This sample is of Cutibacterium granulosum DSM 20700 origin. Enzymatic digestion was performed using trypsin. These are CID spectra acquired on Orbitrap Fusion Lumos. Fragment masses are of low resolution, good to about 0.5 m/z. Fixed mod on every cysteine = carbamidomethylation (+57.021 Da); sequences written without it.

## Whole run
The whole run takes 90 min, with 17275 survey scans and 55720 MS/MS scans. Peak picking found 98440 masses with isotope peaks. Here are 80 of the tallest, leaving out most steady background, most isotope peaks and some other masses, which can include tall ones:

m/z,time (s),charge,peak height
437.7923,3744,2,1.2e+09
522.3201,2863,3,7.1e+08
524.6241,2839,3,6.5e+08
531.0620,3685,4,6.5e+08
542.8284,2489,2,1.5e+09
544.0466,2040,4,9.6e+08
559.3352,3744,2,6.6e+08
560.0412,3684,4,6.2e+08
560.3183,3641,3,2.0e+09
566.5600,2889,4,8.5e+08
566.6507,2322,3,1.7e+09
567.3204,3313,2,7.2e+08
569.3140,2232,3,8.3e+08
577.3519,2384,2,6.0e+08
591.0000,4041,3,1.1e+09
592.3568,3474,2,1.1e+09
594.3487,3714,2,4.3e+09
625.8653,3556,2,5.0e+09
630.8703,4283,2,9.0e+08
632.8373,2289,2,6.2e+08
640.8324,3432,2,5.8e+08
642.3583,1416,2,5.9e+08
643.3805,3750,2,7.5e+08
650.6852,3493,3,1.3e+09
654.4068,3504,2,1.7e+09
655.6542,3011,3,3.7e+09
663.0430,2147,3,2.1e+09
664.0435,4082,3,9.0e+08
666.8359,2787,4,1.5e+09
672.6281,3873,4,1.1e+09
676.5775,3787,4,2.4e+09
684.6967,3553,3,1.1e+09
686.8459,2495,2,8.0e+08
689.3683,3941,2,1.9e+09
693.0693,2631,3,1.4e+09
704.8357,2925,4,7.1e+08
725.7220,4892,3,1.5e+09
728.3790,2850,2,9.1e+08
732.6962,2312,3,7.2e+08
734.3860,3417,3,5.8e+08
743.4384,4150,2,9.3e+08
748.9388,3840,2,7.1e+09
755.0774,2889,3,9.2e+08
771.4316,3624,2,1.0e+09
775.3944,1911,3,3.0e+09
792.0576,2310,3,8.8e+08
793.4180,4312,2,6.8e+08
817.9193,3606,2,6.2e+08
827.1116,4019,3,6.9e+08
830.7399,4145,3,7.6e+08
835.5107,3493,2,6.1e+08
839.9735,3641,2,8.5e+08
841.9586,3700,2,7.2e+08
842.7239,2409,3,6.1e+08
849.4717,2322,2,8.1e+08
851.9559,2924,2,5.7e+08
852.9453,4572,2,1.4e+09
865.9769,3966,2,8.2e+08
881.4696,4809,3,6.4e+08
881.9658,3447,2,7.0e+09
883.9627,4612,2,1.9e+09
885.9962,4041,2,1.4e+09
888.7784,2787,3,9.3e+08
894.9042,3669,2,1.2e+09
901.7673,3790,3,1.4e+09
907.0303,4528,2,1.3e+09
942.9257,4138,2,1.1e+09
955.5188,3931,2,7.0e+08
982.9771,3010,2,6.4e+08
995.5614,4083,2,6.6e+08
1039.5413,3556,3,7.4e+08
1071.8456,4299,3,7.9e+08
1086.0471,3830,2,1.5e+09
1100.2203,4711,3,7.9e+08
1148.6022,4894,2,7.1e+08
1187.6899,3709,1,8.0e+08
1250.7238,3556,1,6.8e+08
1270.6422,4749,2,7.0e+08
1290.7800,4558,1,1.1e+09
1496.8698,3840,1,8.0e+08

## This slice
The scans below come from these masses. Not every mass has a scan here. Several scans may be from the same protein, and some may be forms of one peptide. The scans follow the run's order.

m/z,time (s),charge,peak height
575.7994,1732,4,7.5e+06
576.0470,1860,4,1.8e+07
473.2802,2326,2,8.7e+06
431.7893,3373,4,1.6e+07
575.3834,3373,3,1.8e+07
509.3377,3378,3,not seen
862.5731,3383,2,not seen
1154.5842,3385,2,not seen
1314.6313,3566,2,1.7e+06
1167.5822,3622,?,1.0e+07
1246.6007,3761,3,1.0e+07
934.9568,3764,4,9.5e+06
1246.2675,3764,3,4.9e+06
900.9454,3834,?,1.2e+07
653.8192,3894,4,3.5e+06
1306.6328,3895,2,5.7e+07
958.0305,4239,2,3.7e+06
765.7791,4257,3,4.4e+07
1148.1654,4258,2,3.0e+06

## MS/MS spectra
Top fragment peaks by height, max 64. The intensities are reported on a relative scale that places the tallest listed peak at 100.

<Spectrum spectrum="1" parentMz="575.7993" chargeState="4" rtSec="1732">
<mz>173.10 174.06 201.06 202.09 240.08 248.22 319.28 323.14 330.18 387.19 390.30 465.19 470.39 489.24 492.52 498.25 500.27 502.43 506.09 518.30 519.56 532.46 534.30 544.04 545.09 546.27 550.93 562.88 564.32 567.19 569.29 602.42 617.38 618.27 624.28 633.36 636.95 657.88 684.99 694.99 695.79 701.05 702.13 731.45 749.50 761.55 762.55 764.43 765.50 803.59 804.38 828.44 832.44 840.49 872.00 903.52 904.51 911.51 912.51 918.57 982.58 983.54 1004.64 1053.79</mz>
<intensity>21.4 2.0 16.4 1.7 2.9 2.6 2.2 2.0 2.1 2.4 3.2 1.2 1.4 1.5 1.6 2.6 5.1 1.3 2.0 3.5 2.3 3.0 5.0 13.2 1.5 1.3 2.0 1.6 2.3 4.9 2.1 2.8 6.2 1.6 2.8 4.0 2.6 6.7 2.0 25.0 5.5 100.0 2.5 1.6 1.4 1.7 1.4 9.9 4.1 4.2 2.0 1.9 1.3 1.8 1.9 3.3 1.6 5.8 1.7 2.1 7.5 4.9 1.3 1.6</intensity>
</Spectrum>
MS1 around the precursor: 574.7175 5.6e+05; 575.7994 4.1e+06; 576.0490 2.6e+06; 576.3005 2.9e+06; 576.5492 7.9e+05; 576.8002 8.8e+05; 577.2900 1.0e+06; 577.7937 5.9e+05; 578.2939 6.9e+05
Assignments:
- y3+ +WHR, 498.25
- y11++, 636.95
- y12++ +Q, 701.05
- b2+ +TV, 201.06
- b3+ +E, 330.18
- b7+, 803.59
- y18-H2O+++, 694.99
- a2+, 173.10
Candidates, best first:
1. TVETKPFPQGAPHNGLQWHR, 85%
Protein: a variant or close relative of Methylmalonyl-CoA mutase small subunit (H641_07692, U1GBT3)

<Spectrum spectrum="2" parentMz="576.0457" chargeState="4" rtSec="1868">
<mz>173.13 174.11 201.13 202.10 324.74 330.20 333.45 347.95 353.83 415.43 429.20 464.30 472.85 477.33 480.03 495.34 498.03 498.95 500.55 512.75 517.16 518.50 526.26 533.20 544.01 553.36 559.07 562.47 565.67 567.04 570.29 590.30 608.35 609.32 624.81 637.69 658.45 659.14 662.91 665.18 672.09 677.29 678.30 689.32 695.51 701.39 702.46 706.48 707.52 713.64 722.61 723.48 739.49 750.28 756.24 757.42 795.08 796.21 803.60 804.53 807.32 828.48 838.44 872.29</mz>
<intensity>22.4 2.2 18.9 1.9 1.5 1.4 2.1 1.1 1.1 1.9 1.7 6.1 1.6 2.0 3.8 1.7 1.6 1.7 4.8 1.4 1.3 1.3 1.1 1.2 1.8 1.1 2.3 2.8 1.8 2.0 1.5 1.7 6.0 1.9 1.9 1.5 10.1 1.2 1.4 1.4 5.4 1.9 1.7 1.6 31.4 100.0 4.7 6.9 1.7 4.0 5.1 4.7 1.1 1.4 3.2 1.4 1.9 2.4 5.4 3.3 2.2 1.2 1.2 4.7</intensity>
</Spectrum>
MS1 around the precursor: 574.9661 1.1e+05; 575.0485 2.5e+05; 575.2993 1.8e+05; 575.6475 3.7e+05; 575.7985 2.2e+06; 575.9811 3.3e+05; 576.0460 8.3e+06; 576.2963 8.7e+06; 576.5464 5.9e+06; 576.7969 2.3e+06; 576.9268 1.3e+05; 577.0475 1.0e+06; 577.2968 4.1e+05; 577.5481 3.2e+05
Assignments:
- y12++, 701.39
- b2+ +TV, 201.13
- b7+, 803.60
- a2+, 173.13
- y17+++ or b18-NH3+++, 658.45
- b7+ isotope, 804.53
Candidates, best first:
1. TVETKPFPQGAPHNGLEWHR, 50%
2. TVETKPFPQGAPHN(deam)GLQWHR, 20%
3. TVETKPFPQ(deam)GAPHNGLQWHR, 5%
Protein: Methylmalonyl-CoA mutase small subunit (H641_07692, U1GBT3), if the peptide is right

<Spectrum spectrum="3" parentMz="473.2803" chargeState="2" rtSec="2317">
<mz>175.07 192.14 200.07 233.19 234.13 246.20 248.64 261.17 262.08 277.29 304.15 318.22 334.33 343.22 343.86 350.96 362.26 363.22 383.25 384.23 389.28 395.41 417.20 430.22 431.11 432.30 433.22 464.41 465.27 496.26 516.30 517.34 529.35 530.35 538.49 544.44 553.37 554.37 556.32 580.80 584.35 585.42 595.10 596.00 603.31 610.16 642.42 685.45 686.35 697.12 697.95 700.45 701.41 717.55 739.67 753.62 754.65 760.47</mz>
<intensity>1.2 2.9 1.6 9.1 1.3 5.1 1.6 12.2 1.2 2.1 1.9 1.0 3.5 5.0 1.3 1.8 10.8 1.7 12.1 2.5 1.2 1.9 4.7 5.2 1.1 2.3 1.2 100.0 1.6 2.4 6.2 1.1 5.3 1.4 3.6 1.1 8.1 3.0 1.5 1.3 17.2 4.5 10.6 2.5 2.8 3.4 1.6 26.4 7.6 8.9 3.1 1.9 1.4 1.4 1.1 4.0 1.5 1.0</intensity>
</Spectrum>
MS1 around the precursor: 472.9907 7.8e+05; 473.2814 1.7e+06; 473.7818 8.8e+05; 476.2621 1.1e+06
Assignments:
- y2+ +AR, 246.20
- y3+ +P, 343.22
- y4+ +S, 430.22
- y5+ +V, 529.35
- b4+, 417.20
- b5+ +V, 516.30
- b6+ +S, 603.31
- prec-H2O++, 464.41
- y4+ isotope, 431.11
- b5+ isotope, 517.34
- y5+ isotope, 530.35
Candidates, best first:
1. GVFIVSPAR, 99%
Protein: Pyrroline-5-carboxylate reductase (proC, A0A9X5R1T4)

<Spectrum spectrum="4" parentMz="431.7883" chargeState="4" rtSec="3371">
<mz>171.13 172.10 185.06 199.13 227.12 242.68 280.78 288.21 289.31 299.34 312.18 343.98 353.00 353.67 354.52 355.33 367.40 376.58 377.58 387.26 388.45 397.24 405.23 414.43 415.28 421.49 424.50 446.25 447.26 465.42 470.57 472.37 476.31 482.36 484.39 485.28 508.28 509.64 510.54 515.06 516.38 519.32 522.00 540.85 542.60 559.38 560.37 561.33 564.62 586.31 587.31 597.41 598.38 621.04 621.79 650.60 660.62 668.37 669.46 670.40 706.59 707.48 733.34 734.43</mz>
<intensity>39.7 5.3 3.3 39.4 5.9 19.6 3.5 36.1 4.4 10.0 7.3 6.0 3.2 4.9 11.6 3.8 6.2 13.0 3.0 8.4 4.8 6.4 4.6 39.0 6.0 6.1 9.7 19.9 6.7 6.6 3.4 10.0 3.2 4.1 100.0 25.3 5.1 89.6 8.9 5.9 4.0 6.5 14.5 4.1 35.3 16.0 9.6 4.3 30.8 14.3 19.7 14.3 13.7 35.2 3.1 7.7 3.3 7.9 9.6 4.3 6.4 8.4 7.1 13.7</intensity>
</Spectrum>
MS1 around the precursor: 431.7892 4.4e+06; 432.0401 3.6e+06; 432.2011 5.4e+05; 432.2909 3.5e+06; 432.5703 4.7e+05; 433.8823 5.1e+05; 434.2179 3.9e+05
Assignments:
- y2+ +LR, 288.21
- y3+ +V, 387.26
- y4+ +P, 484.39
- y4++, 242.68
- y5+ +L, 597.41
- y5++, 299.34
- y6+ +A, 668.37
- y9++ +PHL, 508.28
- y14+++, 509.64
- y15+++ +V, 542.60
- b2+ +VV, 199.13
- b3+ +L, 312.18
- b5+ +LG, 482.36
- b9++, 472.37
- b11++ +LA, 564.62
- b12++ +L, 621.04
- b12+++, 414.43
- b13++ +P, 669.46
- a2+, 171.13
- y4+ isotope, 485.28
Candidates, best first:
1. VVLLGVKPHLALPVLR, 99%
Protein: Pyrroline-5-carboxylate reductase (proC, A0A9X5R1T4)

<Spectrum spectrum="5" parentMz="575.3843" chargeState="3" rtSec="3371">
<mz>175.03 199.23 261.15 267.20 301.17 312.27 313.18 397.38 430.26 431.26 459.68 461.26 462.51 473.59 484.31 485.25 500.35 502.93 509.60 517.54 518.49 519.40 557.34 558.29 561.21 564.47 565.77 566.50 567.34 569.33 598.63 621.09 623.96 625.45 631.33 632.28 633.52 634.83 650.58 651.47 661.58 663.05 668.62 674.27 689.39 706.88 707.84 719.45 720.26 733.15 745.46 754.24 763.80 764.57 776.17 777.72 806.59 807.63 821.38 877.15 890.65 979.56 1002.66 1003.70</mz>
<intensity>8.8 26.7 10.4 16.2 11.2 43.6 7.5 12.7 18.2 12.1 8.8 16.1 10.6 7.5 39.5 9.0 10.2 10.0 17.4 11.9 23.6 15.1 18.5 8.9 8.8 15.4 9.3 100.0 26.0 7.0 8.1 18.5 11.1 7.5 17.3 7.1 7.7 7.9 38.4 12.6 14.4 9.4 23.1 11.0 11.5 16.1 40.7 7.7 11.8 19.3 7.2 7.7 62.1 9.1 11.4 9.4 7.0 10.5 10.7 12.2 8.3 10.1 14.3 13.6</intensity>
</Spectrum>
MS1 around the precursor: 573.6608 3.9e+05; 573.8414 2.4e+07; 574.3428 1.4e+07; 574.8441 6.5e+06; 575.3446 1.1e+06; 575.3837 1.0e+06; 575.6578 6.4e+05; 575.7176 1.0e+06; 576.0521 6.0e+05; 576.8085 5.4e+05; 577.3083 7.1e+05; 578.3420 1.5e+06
Same neutral mass as scan 4, in a different charge state and at about the same time. The peaks in common include scan 4's b2+, b3+, b11++, b12++, y4+, y6+ and y14+++.
Assignments:
- y1+ +R, 175.03
- y4+ +PVL, 484.31
- y6+ +AL, 668.62
- y12++, 650.58
- y13++ +L, 706.88
- y14++ +L, 763.80
- y14+++, 509.60
- b2+ +VV, 199.23
- b3+ +L, 312.27
- b8+, 806.59
- b11++ +HLA, 564.47
- b12++ +L, 621.09
- b14++ +PV, 719.45
- y4+ isotope, 485.25
Candidates, best first:
1. VVLLGVKPHLALPVLR, 99%
Protein: Pyrroline-5-carboxylate reductase (proC, A0A9X5R1T4)

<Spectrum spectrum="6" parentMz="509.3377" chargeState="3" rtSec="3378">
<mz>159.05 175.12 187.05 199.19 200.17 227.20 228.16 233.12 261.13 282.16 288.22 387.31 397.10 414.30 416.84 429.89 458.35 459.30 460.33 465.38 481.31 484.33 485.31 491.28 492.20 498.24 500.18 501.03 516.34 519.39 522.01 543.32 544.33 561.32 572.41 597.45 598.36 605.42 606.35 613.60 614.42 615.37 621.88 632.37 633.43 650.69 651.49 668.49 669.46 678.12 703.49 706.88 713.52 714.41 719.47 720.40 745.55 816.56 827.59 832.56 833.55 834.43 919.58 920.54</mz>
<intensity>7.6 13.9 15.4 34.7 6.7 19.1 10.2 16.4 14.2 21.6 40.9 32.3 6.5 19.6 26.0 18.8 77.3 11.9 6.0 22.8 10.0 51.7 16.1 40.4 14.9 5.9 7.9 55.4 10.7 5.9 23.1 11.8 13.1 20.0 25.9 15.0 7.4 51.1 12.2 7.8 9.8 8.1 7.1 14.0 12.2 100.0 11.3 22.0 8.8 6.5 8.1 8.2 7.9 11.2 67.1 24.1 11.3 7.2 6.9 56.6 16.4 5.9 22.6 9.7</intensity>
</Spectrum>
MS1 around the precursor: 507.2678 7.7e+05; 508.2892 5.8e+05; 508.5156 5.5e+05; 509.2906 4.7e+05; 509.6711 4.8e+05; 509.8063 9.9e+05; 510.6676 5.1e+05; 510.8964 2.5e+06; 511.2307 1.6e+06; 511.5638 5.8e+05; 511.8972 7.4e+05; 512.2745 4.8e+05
Against scan 4, this peptide measures about 198.13 Da lighter. The peaks in common include scan 4's y2+, y3+, y4+, y5+ and y6+. Shifted by that mass, divided by the ion's charge: scan 4's b11++ to 465.38 (b9++ here), b12++ to 522.01 (b10++ here).
Assignments:
- y1+ +R, 175.12
- y2+ +L, 288.22
- y3+ +V, 387.31
- y4+ +P, 484.33
- y5+ +L, 597.45
- y6+ +A, 668.49
- y10++, 572.41
- y11++ +V, 621.88
- y12++ +G, 650.69
- y13++ +L, 706.88
- b2+ +LL, 227.20
- b7+, 745.55
- b8++ +L, 429.89
- b9++ +A, 465.38
- b10++ +L, 522.01
- a2+, 199.19
- y4+ isotope, 485.31
- y5+ isotope, 598.36
- y6+ isotope, 669.46
Candidates, best first:
1. LLGVKPHLALPVLR, 99%
Protein: Pyrroline-5-carboxylate reductase (proC, A0A9X5R1T4)

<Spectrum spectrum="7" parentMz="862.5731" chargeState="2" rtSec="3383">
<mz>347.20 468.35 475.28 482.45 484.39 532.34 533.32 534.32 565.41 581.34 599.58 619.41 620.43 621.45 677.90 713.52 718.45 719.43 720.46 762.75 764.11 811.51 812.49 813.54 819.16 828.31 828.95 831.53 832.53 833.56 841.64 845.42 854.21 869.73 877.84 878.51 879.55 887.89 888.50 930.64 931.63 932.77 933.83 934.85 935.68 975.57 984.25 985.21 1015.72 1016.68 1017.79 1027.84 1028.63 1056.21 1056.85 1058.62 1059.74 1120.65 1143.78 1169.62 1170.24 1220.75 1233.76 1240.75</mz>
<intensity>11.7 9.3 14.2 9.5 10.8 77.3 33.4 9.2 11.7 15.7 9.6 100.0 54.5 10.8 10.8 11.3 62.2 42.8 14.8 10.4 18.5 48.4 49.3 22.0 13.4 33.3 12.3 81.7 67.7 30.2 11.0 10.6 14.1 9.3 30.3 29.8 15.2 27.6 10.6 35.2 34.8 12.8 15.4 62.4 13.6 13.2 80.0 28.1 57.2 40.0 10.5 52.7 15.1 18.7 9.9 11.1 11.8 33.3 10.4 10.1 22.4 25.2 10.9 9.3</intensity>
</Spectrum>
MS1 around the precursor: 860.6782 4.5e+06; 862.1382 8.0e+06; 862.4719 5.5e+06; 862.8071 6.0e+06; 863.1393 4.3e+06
Assignments:
- y4+, 484.39
- y9+, 1015.72
- y10+ +K, 1143.78
- b5+, 482.45
- b6+ +V, 581.34
- b10+, 1056.85
- b12+ +AL, 1240.75
- y9+ isotope, 1016.68
Candidates, best first:
1. VVLLGVKPHLALPVLR, 90%
Protein: Pyrroline-5-carboxylate reductase (proC, A0A9X5R1T4)

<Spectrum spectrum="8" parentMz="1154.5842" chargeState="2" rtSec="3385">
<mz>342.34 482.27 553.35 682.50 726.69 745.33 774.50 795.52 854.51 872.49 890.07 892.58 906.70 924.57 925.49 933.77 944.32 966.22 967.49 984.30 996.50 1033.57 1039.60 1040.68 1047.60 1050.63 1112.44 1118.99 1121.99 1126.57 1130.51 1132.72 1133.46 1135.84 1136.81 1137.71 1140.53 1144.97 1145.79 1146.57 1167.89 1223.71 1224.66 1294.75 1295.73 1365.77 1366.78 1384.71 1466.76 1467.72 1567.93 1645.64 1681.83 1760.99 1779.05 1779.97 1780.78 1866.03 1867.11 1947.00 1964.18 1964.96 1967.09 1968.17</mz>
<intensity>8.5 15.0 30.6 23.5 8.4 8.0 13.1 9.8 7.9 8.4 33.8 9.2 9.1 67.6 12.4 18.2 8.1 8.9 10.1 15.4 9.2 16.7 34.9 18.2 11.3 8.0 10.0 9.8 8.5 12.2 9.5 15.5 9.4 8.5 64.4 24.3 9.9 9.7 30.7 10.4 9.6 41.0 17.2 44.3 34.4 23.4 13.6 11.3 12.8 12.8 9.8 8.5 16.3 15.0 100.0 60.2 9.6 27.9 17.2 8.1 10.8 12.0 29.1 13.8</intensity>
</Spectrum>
Assignments:
- y4+, 482.27
- y5+ +A, 553.35
- y6+ +E, 682.50
- y7+ +L, 795.52
- y8+ +E, 924.57
- y9+ +D, 1039.60
- y11+ +AL, 1223.71
- y12+ +A, 1294.75
- y13+ +A, 1365.77
- y14+ +T, 1466.76
- y15+ +T, 1567.93
- y17+ +GG, 1681.83
- y18+ +P, 1779.05
- y18++, 890.07
- y19+ +S, 1866.03
- y19++, 933.77
- y20+ +T, 1967.09
- y20++, 984.30
- y21++ +V, 1033.57
- b3+ +NQV, 342.34
- b15+, 1384.71
- y18-H2O+, 1760.99
- b11-H2O+, 996.50
- b20-NH3+, 1947.00
- prec-H2O++, 1145.79
- y9+ isotope, 1040.68
- y11+ isotope, 1224.66
- y12+ isotope, 1295.73
- y13+ isotope, 1366.78
- y14+ isotope, 1467.72
- y18+ isotope, 1779.97
- y19+ isotope, 1867.11
- y20+ isotope, 1968.17
Candidates, best first:
1. NQVTSPGGTTAAALDELEAHGLR, 99%
Protein: Pyrroline-5-carboxylate reductase (proC, A0A9X5R1T4)

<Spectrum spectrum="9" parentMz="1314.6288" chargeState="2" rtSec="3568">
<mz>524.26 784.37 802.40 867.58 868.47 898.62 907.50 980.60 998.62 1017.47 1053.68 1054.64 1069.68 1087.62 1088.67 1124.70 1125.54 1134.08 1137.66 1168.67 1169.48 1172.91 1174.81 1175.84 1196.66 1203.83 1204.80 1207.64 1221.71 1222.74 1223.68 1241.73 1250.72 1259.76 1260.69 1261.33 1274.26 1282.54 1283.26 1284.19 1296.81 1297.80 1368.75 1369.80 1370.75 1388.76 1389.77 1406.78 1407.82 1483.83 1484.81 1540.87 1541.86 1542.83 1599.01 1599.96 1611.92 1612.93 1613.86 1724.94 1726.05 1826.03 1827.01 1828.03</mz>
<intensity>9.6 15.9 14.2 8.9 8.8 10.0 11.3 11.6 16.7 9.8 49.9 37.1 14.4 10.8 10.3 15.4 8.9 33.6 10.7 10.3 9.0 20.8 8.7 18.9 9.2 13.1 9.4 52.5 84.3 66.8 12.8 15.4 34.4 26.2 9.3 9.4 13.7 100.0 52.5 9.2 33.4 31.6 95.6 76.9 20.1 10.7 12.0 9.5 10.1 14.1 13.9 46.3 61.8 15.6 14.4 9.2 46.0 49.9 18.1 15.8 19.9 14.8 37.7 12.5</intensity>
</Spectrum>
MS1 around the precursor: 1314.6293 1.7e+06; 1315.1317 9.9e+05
Assignments:
- y8+, 1053.68
- y9+ +A, 1124.70
- y10+ +P, 1221.71
- y11+ +F, 1368.75
- y12+ +D, 1483.83
- y13+ +G, 1540.87
- y14+ +A, 1611.92
- y15+ +L, 1724.94
- y16+ +T, 1826.03
- b7+, 802.40
- b10+ +TLA, 1087.62
- b12+ +GD, 1259.76
- b13+ +F, 1406.78
- b9-H2O+, 998.62
- b10-H2O+, 1069.68
- b12-H2O+, 1241.73
- b13-H2O+, 1388.76
- y8+ isotope, 1054.64
- y9+ isotope, 1125.54
- y10+ isotope, 1222.74
- b12+ isotope, 1260.69
- y11+ isotope, 1369.80
- b13+ isotope, 1407.82
- y12+ isotope, 1484.81
- y14+ isotope, 1612.93
- y15+ isotope, 1726.05
Candidates, best first:
1. VDM(ox)PETLTLAGDFPAPTQEQWHK at M+1, 35%
2. VDM(ox)PETLTLAGDFPAPTQ(deam)EQWHK, 25%
3. VDM(ox)PETLTLAGDFPAPTQEQ(deam)WHK, 25%
Deamidation and a 13C precursor both add about 1 Da.
Protein: Methylmalonyl-CoA mutase small subunit (H641_07692, U1GBT3)

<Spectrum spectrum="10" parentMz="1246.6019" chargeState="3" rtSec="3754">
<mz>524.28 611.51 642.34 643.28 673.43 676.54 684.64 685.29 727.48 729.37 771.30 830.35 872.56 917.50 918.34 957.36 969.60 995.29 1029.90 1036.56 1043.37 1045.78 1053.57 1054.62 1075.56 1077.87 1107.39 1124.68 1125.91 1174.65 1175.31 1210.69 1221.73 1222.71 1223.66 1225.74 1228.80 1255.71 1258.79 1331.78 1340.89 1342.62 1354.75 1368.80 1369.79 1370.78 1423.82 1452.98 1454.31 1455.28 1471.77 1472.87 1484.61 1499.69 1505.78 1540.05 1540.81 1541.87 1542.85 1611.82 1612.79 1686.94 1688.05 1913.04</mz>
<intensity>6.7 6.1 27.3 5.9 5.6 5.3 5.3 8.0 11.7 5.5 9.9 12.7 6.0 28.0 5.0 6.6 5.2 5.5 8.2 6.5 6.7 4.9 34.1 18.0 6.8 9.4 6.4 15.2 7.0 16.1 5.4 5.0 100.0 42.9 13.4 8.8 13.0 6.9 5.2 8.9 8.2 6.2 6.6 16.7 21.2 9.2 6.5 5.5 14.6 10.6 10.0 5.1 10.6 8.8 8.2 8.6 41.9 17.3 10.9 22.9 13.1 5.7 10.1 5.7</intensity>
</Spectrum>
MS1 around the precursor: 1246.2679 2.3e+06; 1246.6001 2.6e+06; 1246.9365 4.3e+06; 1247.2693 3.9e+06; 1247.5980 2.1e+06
Assignments:
- y5+, 727.48
- y8+ +PTQ, 1053.57
- y9+ +A, 1124.68
- y10+ +P, 1221.73
- y10++, 611.51
- y11+ +F, 1368.80
- y13+ +GD, 1540.81
- y13++, 771.30
- y14+ +A, 1611.82
- y26++, 1454.31
- y32+++, 1174.65
- b6+, 642.34
- b7+ +S, 729.37
- b8+ +T, 830.35
- b12+, 1225.74
- b14+ +DM, 1471.77
- b24++, 1258.79
- b26++ +PA, 1342.62
- b29++ +PTQ, 1505.78
- y8-NH3+, 1036.56
- b6+ isotope, 643.28
- y8+ isotope, 1054.62
- y10+ isotope, 1222.71
- b14+ isotope, 1472.87
- y13+ isotope, 1541.87
- y14+ isotope, 1612.79
Candidates, best first:
1. TDPDNVSTPAKVDMPETLTLAGDFPAPTQEQWHK at M+1, 85%
Protein: Methylmalonyl-CoA mutase small subunit (H641_07692, U1GBT3)

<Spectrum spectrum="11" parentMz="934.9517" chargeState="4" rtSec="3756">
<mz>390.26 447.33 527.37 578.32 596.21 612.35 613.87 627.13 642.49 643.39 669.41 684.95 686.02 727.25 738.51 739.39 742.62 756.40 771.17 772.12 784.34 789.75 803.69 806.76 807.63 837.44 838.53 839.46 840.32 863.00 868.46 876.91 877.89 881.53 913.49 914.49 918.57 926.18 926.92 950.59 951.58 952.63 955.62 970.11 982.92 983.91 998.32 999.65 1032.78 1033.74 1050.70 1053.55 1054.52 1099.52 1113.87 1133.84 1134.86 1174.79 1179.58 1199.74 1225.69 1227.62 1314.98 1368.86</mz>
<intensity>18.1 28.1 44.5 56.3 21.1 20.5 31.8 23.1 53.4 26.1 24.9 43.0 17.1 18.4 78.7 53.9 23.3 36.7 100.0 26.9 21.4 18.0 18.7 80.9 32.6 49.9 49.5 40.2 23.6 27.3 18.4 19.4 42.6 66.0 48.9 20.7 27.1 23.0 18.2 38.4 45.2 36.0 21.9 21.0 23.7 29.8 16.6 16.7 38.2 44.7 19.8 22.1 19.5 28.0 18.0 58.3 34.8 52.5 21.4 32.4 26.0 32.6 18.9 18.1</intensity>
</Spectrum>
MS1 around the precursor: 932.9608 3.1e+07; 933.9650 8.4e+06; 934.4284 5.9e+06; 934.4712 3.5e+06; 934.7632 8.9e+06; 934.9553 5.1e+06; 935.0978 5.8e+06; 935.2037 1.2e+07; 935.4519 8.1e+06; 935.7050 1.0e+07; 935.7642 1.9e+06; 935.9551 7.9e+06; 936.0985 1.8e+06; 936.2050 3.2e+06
Assignments:
- y5+, 727.25
- y8+ +PTQ, 1053.55
- y8++, 527.37
- y11+ +FPA, 1368.86
- y11++, 684.95
- y12++ +D, 742.62
- y15++ +LAG, 863.00
- y16++ +T, 913.49
- y20++, 1133.84
- y20+++, 756.40
- y28+++, 1032.78
- b12+, 1225.69
- b21++, 1099.52
- y17++ or y26+++, 970.11
Candidates, best first:
1. TDPDNVSTPAKVDMPETLTLAGDFPAPTQEQWHK, 90%
Protein: Methylmalonyl-CoA mutase small subunit (H641_07692, U1GBT3)

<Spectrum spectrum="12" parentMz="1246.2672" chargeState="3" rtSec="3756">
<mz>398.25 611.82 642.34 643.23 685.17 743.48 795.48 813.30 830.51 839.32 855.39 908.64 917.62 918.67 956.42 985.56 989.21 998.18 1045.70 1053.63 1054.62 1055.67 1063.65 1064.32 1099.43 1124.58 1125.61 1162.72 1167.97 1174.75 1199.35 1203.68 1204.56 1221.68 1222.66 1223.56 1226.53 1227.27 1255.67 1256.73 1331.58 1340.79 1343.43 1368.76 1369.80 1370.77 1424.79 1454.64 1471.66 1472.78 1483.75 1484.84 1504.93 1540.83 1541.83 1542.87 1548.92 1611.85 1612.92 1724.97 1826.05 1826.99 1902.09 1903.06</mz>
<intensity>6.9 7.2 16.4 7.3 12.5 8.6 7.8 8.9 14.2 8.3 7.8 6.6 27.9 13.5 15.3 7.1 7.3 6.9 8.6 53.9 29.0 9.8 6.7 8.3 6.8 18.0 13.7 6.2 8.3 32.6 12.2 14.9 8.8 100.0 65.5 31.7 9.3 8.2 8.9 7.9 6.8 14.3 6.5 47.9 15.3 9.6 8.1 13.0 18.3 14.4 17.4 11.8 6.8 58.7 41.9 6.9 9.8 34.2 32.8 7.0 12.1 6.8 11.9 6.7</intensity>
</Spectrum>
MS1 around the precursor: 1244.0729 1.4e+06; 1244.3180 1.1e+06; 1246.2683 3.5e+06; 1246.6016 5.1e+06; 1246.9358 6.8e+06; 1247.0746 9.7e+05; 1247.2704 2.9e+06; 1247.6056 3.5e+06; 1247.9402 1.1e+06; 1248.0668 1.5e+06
The same neutral mass as scan 11, in a different charge state and at about the same time. Shared peaks include scan 11's b21++, y8+, y11+ and y11++.
Assignments:
- y6+, 855.39
- y8+ +PT, 1053.63
- y9+ +A, 1124.58
- y10+ +P, 1221.68
- y11+ +F, 1368.76
- y11++, 685.17
- y12+ +D, 1483.75
- y13+ +G, 1540.83
- y14+ +A, 1611.85
- y15+ +L, 1724.97
- y16+ +T, 1826.05
- y21++, 1199.35
- y27++, 1504.93
- b6+, 642.34
- b8+ +ST, 830.51
- b13+, 1340.79
- b14+ +M, 1471.66
- b20++, 1063.65
- b21++ +A, 1099.43
- y10-H2O+, 1203.68
- y7+ or b18++, 956.42
- y26++ or b14-NH3+, 1454.64
- b6+ isotope, 643.23
- y8+ isotope, 1054.62
- y9+ isotope, 1125.61
- y10-H2O+ isotope, 1204.56
- y10+ isotope, 1222.66
- y11+ isotope, 1369.80
- b14+ isotope, 1472.78
- y12+ isotope, 1484.84
- y13+ isotope, 1541.83
- y14+ isotope, 1612.92
- y16+ isotope, 1826.99
Candidates, best first:
1. TDPDNVSTPAKVDMPETLTLAGDFPAPTQEQWHK, 99%
Protein: Methylmalonyl-CoA mutase small subunit (H641_07692, U1GBT3)

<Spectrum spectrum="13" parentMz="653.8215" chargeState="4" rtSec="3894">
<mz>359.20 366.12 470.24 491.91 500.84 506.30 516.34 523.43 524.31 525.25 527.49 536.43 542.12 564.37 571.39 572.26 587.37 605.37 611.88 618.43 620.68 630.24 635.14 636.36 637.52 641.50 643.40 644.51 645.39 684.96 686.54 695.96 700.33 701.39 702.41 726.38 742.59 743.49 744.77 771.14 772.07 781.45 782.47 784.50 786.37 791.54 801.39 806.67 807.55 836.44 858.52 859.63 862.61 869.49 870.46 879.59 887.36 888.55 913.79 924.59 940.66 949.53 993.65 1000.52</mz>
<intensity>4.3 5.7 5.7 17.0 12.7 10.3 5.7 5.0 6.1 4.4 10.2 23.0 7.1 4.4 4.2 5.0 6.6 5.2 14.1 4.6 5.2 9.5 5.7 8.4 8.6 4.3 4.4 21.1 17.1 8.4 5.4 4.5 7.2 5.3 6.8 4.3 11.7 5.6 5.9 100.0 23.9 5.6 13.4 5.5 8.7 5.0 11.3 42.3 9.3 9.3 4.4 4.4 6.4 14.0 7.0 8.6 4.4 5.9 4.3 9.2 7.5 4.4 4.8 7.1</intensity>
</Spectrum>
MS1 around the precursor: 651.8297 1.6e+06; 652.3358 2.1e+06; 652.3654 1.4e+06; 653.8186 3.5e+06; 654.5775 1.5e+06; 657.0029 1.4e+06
Assignments:
- y3+ +WHK, 470.24
- y8++, 527.49
- y11++ +FPA, 684.96
- y12++ +D, 742.59
- y13++ +G, 771.14
- y14++ +A, 806.67
- b5+, 572.26
- b7+ +TL, 786.37
- b8+ +T, 887.36
- b9+ +L, 1000.52
- b10++ +A, 536.43
- b8-H2O+, 869.49
- b8-H2O+ isotope, 870.46
Candidates, best first:
1. VDMPETLTLAGDFPAPTQEQWHK at M+1, 85%
Protein: Methylmalonyl-CoA mutase small subunit (H641_07692, U1GBT3)

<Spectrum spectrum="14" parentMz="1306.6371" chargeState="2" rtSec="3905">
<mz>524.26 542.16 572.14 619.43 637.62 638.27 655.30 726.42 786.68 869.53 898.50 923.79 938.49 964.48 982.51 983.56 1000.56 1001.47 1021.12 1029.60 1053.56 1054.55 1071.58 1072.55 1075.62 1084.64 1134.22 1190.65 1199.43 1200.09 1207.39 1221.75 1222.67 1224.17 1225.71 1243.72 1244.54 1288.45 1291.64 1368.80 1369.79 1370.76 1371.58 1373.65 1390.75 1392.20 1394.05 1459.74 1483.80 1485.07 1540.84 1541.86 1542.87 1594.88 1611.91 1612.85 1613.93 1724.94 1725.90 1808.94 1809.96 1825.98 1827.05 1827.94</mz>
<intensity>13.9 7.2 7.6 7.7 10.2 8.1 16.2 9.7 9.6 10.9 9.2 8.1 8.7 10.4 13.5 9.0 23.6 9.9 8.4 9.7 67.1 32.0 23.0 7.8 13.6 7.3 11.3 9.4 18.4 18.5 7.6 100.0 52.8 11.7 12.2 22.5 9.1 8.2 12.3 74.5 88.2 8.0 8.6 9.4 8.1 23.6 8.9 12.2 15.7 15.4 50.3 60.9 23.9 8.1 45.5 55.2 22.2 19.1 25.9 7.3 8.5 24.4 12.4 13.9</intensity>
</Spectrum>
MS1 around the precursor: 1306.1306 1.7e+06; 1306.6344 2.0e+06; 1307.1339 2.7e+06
Assignments:
- y8+, 1053.56
- y10+ +PA, 1221.75
- y11+ +F, 1368.80
- y12+ +D, 1483.80
- y13+ +G, 1540.84
- y14+ +A, 1611.91
- y15+ +L, 1724.94
- y16+ +T, 1825.98
- y21++, 1199.43
- b5+, 572.14
- b9+, 1000.56
- b10+ +A, 1071.58
- b12+ +GD, 1243.72
- b13+ +F, 1390.75
- y7-H2O+, 938.49
- y16-NH3+, 1808.94
- b6-H2O+, 655.30
- b8-H2O+, 869.53
- b9-H2O+, 982.51
- b12-H2O+, 1225.71
- b9-H2O+ isotope, 983.56
- b9+ isotope, 1001.47
- y8+ isotope, 1054.55
- b10+ isotope, 1072.55
- y10+ isotope, 1222.67
- b12+ isotope, 1244.54
- y14+ isotope, 1612.85
- y16-NH3+ isotope, 1809.96
- y16+ isotope, 1827.05
Candidates, best first:
1. VDMPETLTLAGDFPAPTQEQWHK at M+1, 95%
Protein: Methylmalonyl-CoA mutase small subunit (H641_07692, U1GBT3)

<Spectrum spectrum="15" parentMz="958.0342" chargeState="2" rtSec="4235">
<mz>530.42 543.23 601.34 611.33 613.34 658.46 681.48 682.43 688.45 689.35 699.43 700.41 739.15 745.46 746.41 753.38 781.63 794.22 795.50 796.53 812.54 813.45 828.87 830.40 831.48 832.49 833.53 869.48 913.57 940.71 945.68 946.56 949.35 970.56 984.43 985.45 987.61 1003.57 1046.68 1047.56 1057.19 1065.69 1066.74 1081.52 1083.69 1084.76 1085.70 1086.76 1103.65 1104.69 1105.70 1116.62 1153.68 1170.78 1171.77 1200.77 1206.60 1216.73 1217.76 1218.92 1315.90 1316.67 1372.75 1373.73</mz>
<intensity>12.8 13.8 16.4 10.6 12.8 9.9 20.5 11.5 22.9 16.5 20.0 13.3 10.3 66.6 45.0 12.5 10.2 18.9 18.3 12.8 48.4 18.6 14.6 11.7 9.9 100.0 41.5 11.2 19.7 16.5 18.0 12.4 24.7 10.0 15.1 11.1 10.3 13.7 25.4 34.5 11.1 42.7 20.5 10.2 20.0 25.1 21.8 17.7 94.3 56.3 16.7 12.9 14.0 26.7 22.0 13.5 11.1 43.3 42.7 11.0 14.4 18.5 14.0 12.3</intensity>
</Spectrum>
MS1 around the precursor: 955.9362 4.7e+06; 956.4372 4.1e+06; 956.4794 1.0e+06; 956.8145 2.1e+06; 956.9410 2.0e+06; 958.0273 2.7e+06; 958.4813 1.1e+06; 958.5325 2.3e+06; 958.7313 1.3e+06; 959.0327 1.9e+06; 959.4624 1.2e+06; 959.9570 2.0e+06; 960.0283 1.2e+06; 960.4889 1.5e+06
Assignments:
- y4+, 530.42
- y5+ +A, 601.34
- y6+ +S, 688.45
- y7+ +G, 745.46
- y8+ +S, 832.49
- y9+ +L, 945.68
- y10+ +T, 1046.68
- y11+ +G, 1103.65
- y12+ +I, 1216.73
- y13+ +V, 1315.90
- y13++, 658.46
- b7+, 699.43
- b8+ +I, 812.54
- b9+ +G, 869.48
- b10+ +T, 970.56
- b11+ +L, 1083.69
- b12+ +S, 1170.78
- b7-H2O+, 681.48
- b8-NH3+, 795.50
- b11-H2O+, 1065.69
- b12-NH3+, 1153.68
- prec-H2O++, 949.35
- b8+ isotope, 813.45
- y8+ isotope, 833.53
- y9+ isotope, 946.56
- b11-H2O+ isotope, 1066.74
- y11+ isotope, 1104.69
- b12+ isotope, 1171.77
Candidates, best first:
1. AQASELVIGTLSGSAELLR, 99%
Protein: Pyrroline-5-carboxylate reductase (proC, A0A9X5R1T4)

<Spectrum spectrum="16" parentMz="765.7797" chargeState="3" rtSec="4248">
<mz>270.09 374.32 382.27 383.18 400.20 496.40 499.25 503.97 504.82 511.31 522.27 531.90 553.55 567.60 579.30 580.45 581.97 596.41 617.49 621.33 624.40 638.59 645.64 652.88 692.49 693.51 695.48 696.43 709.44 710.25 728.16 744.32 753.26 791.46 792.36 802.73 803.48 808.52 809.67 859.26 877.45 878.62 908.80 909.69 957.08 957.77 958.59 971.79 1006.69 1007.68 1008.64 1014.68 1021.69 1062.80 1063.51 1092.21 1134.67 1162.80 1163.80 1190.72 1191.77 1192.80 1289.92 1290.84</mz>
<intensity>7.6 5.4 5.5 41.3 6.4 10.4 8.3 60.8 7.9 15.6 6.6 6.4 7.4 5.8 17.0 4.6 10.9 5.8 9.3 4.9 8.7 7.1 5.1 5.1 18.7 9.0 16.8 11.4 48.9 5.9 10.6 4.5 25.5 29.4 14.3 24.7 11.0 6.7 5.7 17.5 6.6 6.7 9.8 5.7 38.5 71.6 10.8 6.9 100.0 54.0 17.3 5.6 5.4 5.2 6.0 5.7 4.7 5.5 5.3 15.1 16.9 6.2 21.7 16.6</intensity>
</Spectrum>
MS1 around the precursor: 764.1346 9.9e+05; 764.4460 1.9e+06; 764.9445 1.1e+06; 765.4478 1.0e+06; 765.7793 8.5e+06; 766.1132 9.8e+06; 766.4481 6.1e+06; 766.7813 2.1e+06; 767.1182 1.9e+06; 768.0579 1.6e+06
Assignments:
- y3+ +QAR, 374.32
- y4+ +H, 511.31
- y5+ +L, 624.40
- y6+ +A, 695.48
- y7+ +I, 808.52
- y9+ +PT, 1006.69
- y9++, 503.97
- y10++ +V, 553.55
- y11+ +G, 1162.80
- y11++, 581.97
- y12++ +A, 617.49
- y13++ +A, 652.88
- y15++ +SI, 753.26
- y16++ +V, 802.73
- y17++ +L, 859.26
- y18++ +V, 908.80
- y19++ +P, 957.08
- y20++ +D, 1014.68
- y22+++ +GP, 728.16
- b4+, 383.18
- b6+ +PV, 579.30
- b7+ +L, 692.49
- b9+ +VS, 878.62
- b11+ +IA, 1062.80
- b11++, 531.90
- b13+ +AG, 1190.72
- b14+ +V, 1289.92
- b14++, 645.64
- b10++ or y15-H2O+++, 496.40
- y14++ or y21+++, 709.44
- b8+ or y7-NH3+, 791.46
- b6+ isotope, 580.45
- b7+ isotope, 693.51
- y9+ isotope, 1007.68
- b14+ isotope, 1290.84
Candidates, best first:
1. LGPDPVLVSIAAGVPTIALHQAR, 99%
Protein: Pyrroline-5-carboxylate reductase (proC, A0A9X5R1T4)

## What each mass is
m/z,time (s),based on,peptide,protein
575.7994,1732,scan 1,TVETKPFPQGAPHNGLQWHR,a variant or close relative of Methylmalonyl-CoA mutase small subunit (U1GBT3)
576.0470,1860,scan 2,TVETKPFPQGAPHNGLEWHR (only a guess),"Methylmalonyl-CoA mutase small subunit (U1GBT3), if the peptide is right"
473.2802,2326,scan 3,GVFIVSPAR,proC
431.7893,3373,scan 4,VVLLGVKPHLALPVLR,proC
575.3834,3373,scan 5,VVLLGVKPHLALPVLR,proC
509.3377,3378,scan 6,LLGVKPHLALPVLR,proC
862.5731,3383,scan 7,VVLLGVKPHLALPVLR,proC
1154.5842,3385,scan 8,NQVTSPGGTTAAALDELEAHGLR,proC
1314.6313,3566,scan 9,VDM(ox)PETLTLAGDFPAPTQEQWHK at M+1 (uncertain),Methylmalonyl-CoA mutase small subunit (U1GBT3)
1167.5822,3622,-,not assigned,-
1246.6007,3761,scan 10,TDPDNVSTPAKVDMPETLTLAGDFPAPTQEQWHK at M+1,Methylmalonyl-CoA mutase small subunit (U1GBT3)
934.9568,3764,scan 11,TDPDNVSTPAKVDMPETLTLAGDFPAPTQEQWHK,Methylmalonyl-CoA mutase small subunit (U1GBT3)
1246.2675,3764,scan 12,TDPDNVSTPAKVDMPETLTLAGDFPAPTQEQWHK,Methylmalonyl-CoA mutase small subunit (U1GBT3)
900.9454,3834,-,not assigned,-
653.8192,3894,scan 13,VDMPETLTLAGDFPAPTQEQWHK at M+1,Methylmalonyl-CoA mutase small subunit (U1GBT3)
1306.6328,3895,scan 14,VDMPETLTLAGDFPAPTQEQWHK at M+1,Methylmalonyl-CoA mutase small subunit (U1GBT3)
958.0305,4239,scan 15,AQASELVIGTLSGSAELLR,proC
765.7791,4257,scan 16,LGPDPVLVSIAAGVPTIALHQAR,proC
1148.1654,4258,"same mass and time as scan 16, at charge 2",LGPDPVLVSIAAGVPTIALHQAR,proC

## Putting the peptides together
- Scans 1, 9, 10, 11, 12, 13 and 14: 3 peptides of Methylmalonyl-CoA mutase small subunit (H641_07692, U1GBT3) or of its close relatives. Scan 2 may belong here too.
- Scans 3, 4, 5, 6, 7, 8, 15 and 16: 6 peptides of Pyrroline-5-carboxylate reductase (proC, A0A9X5R1T4). These scans cover residues 70-85, 89-111, 130-138, 198-216 and 226-248 of its 270 residues.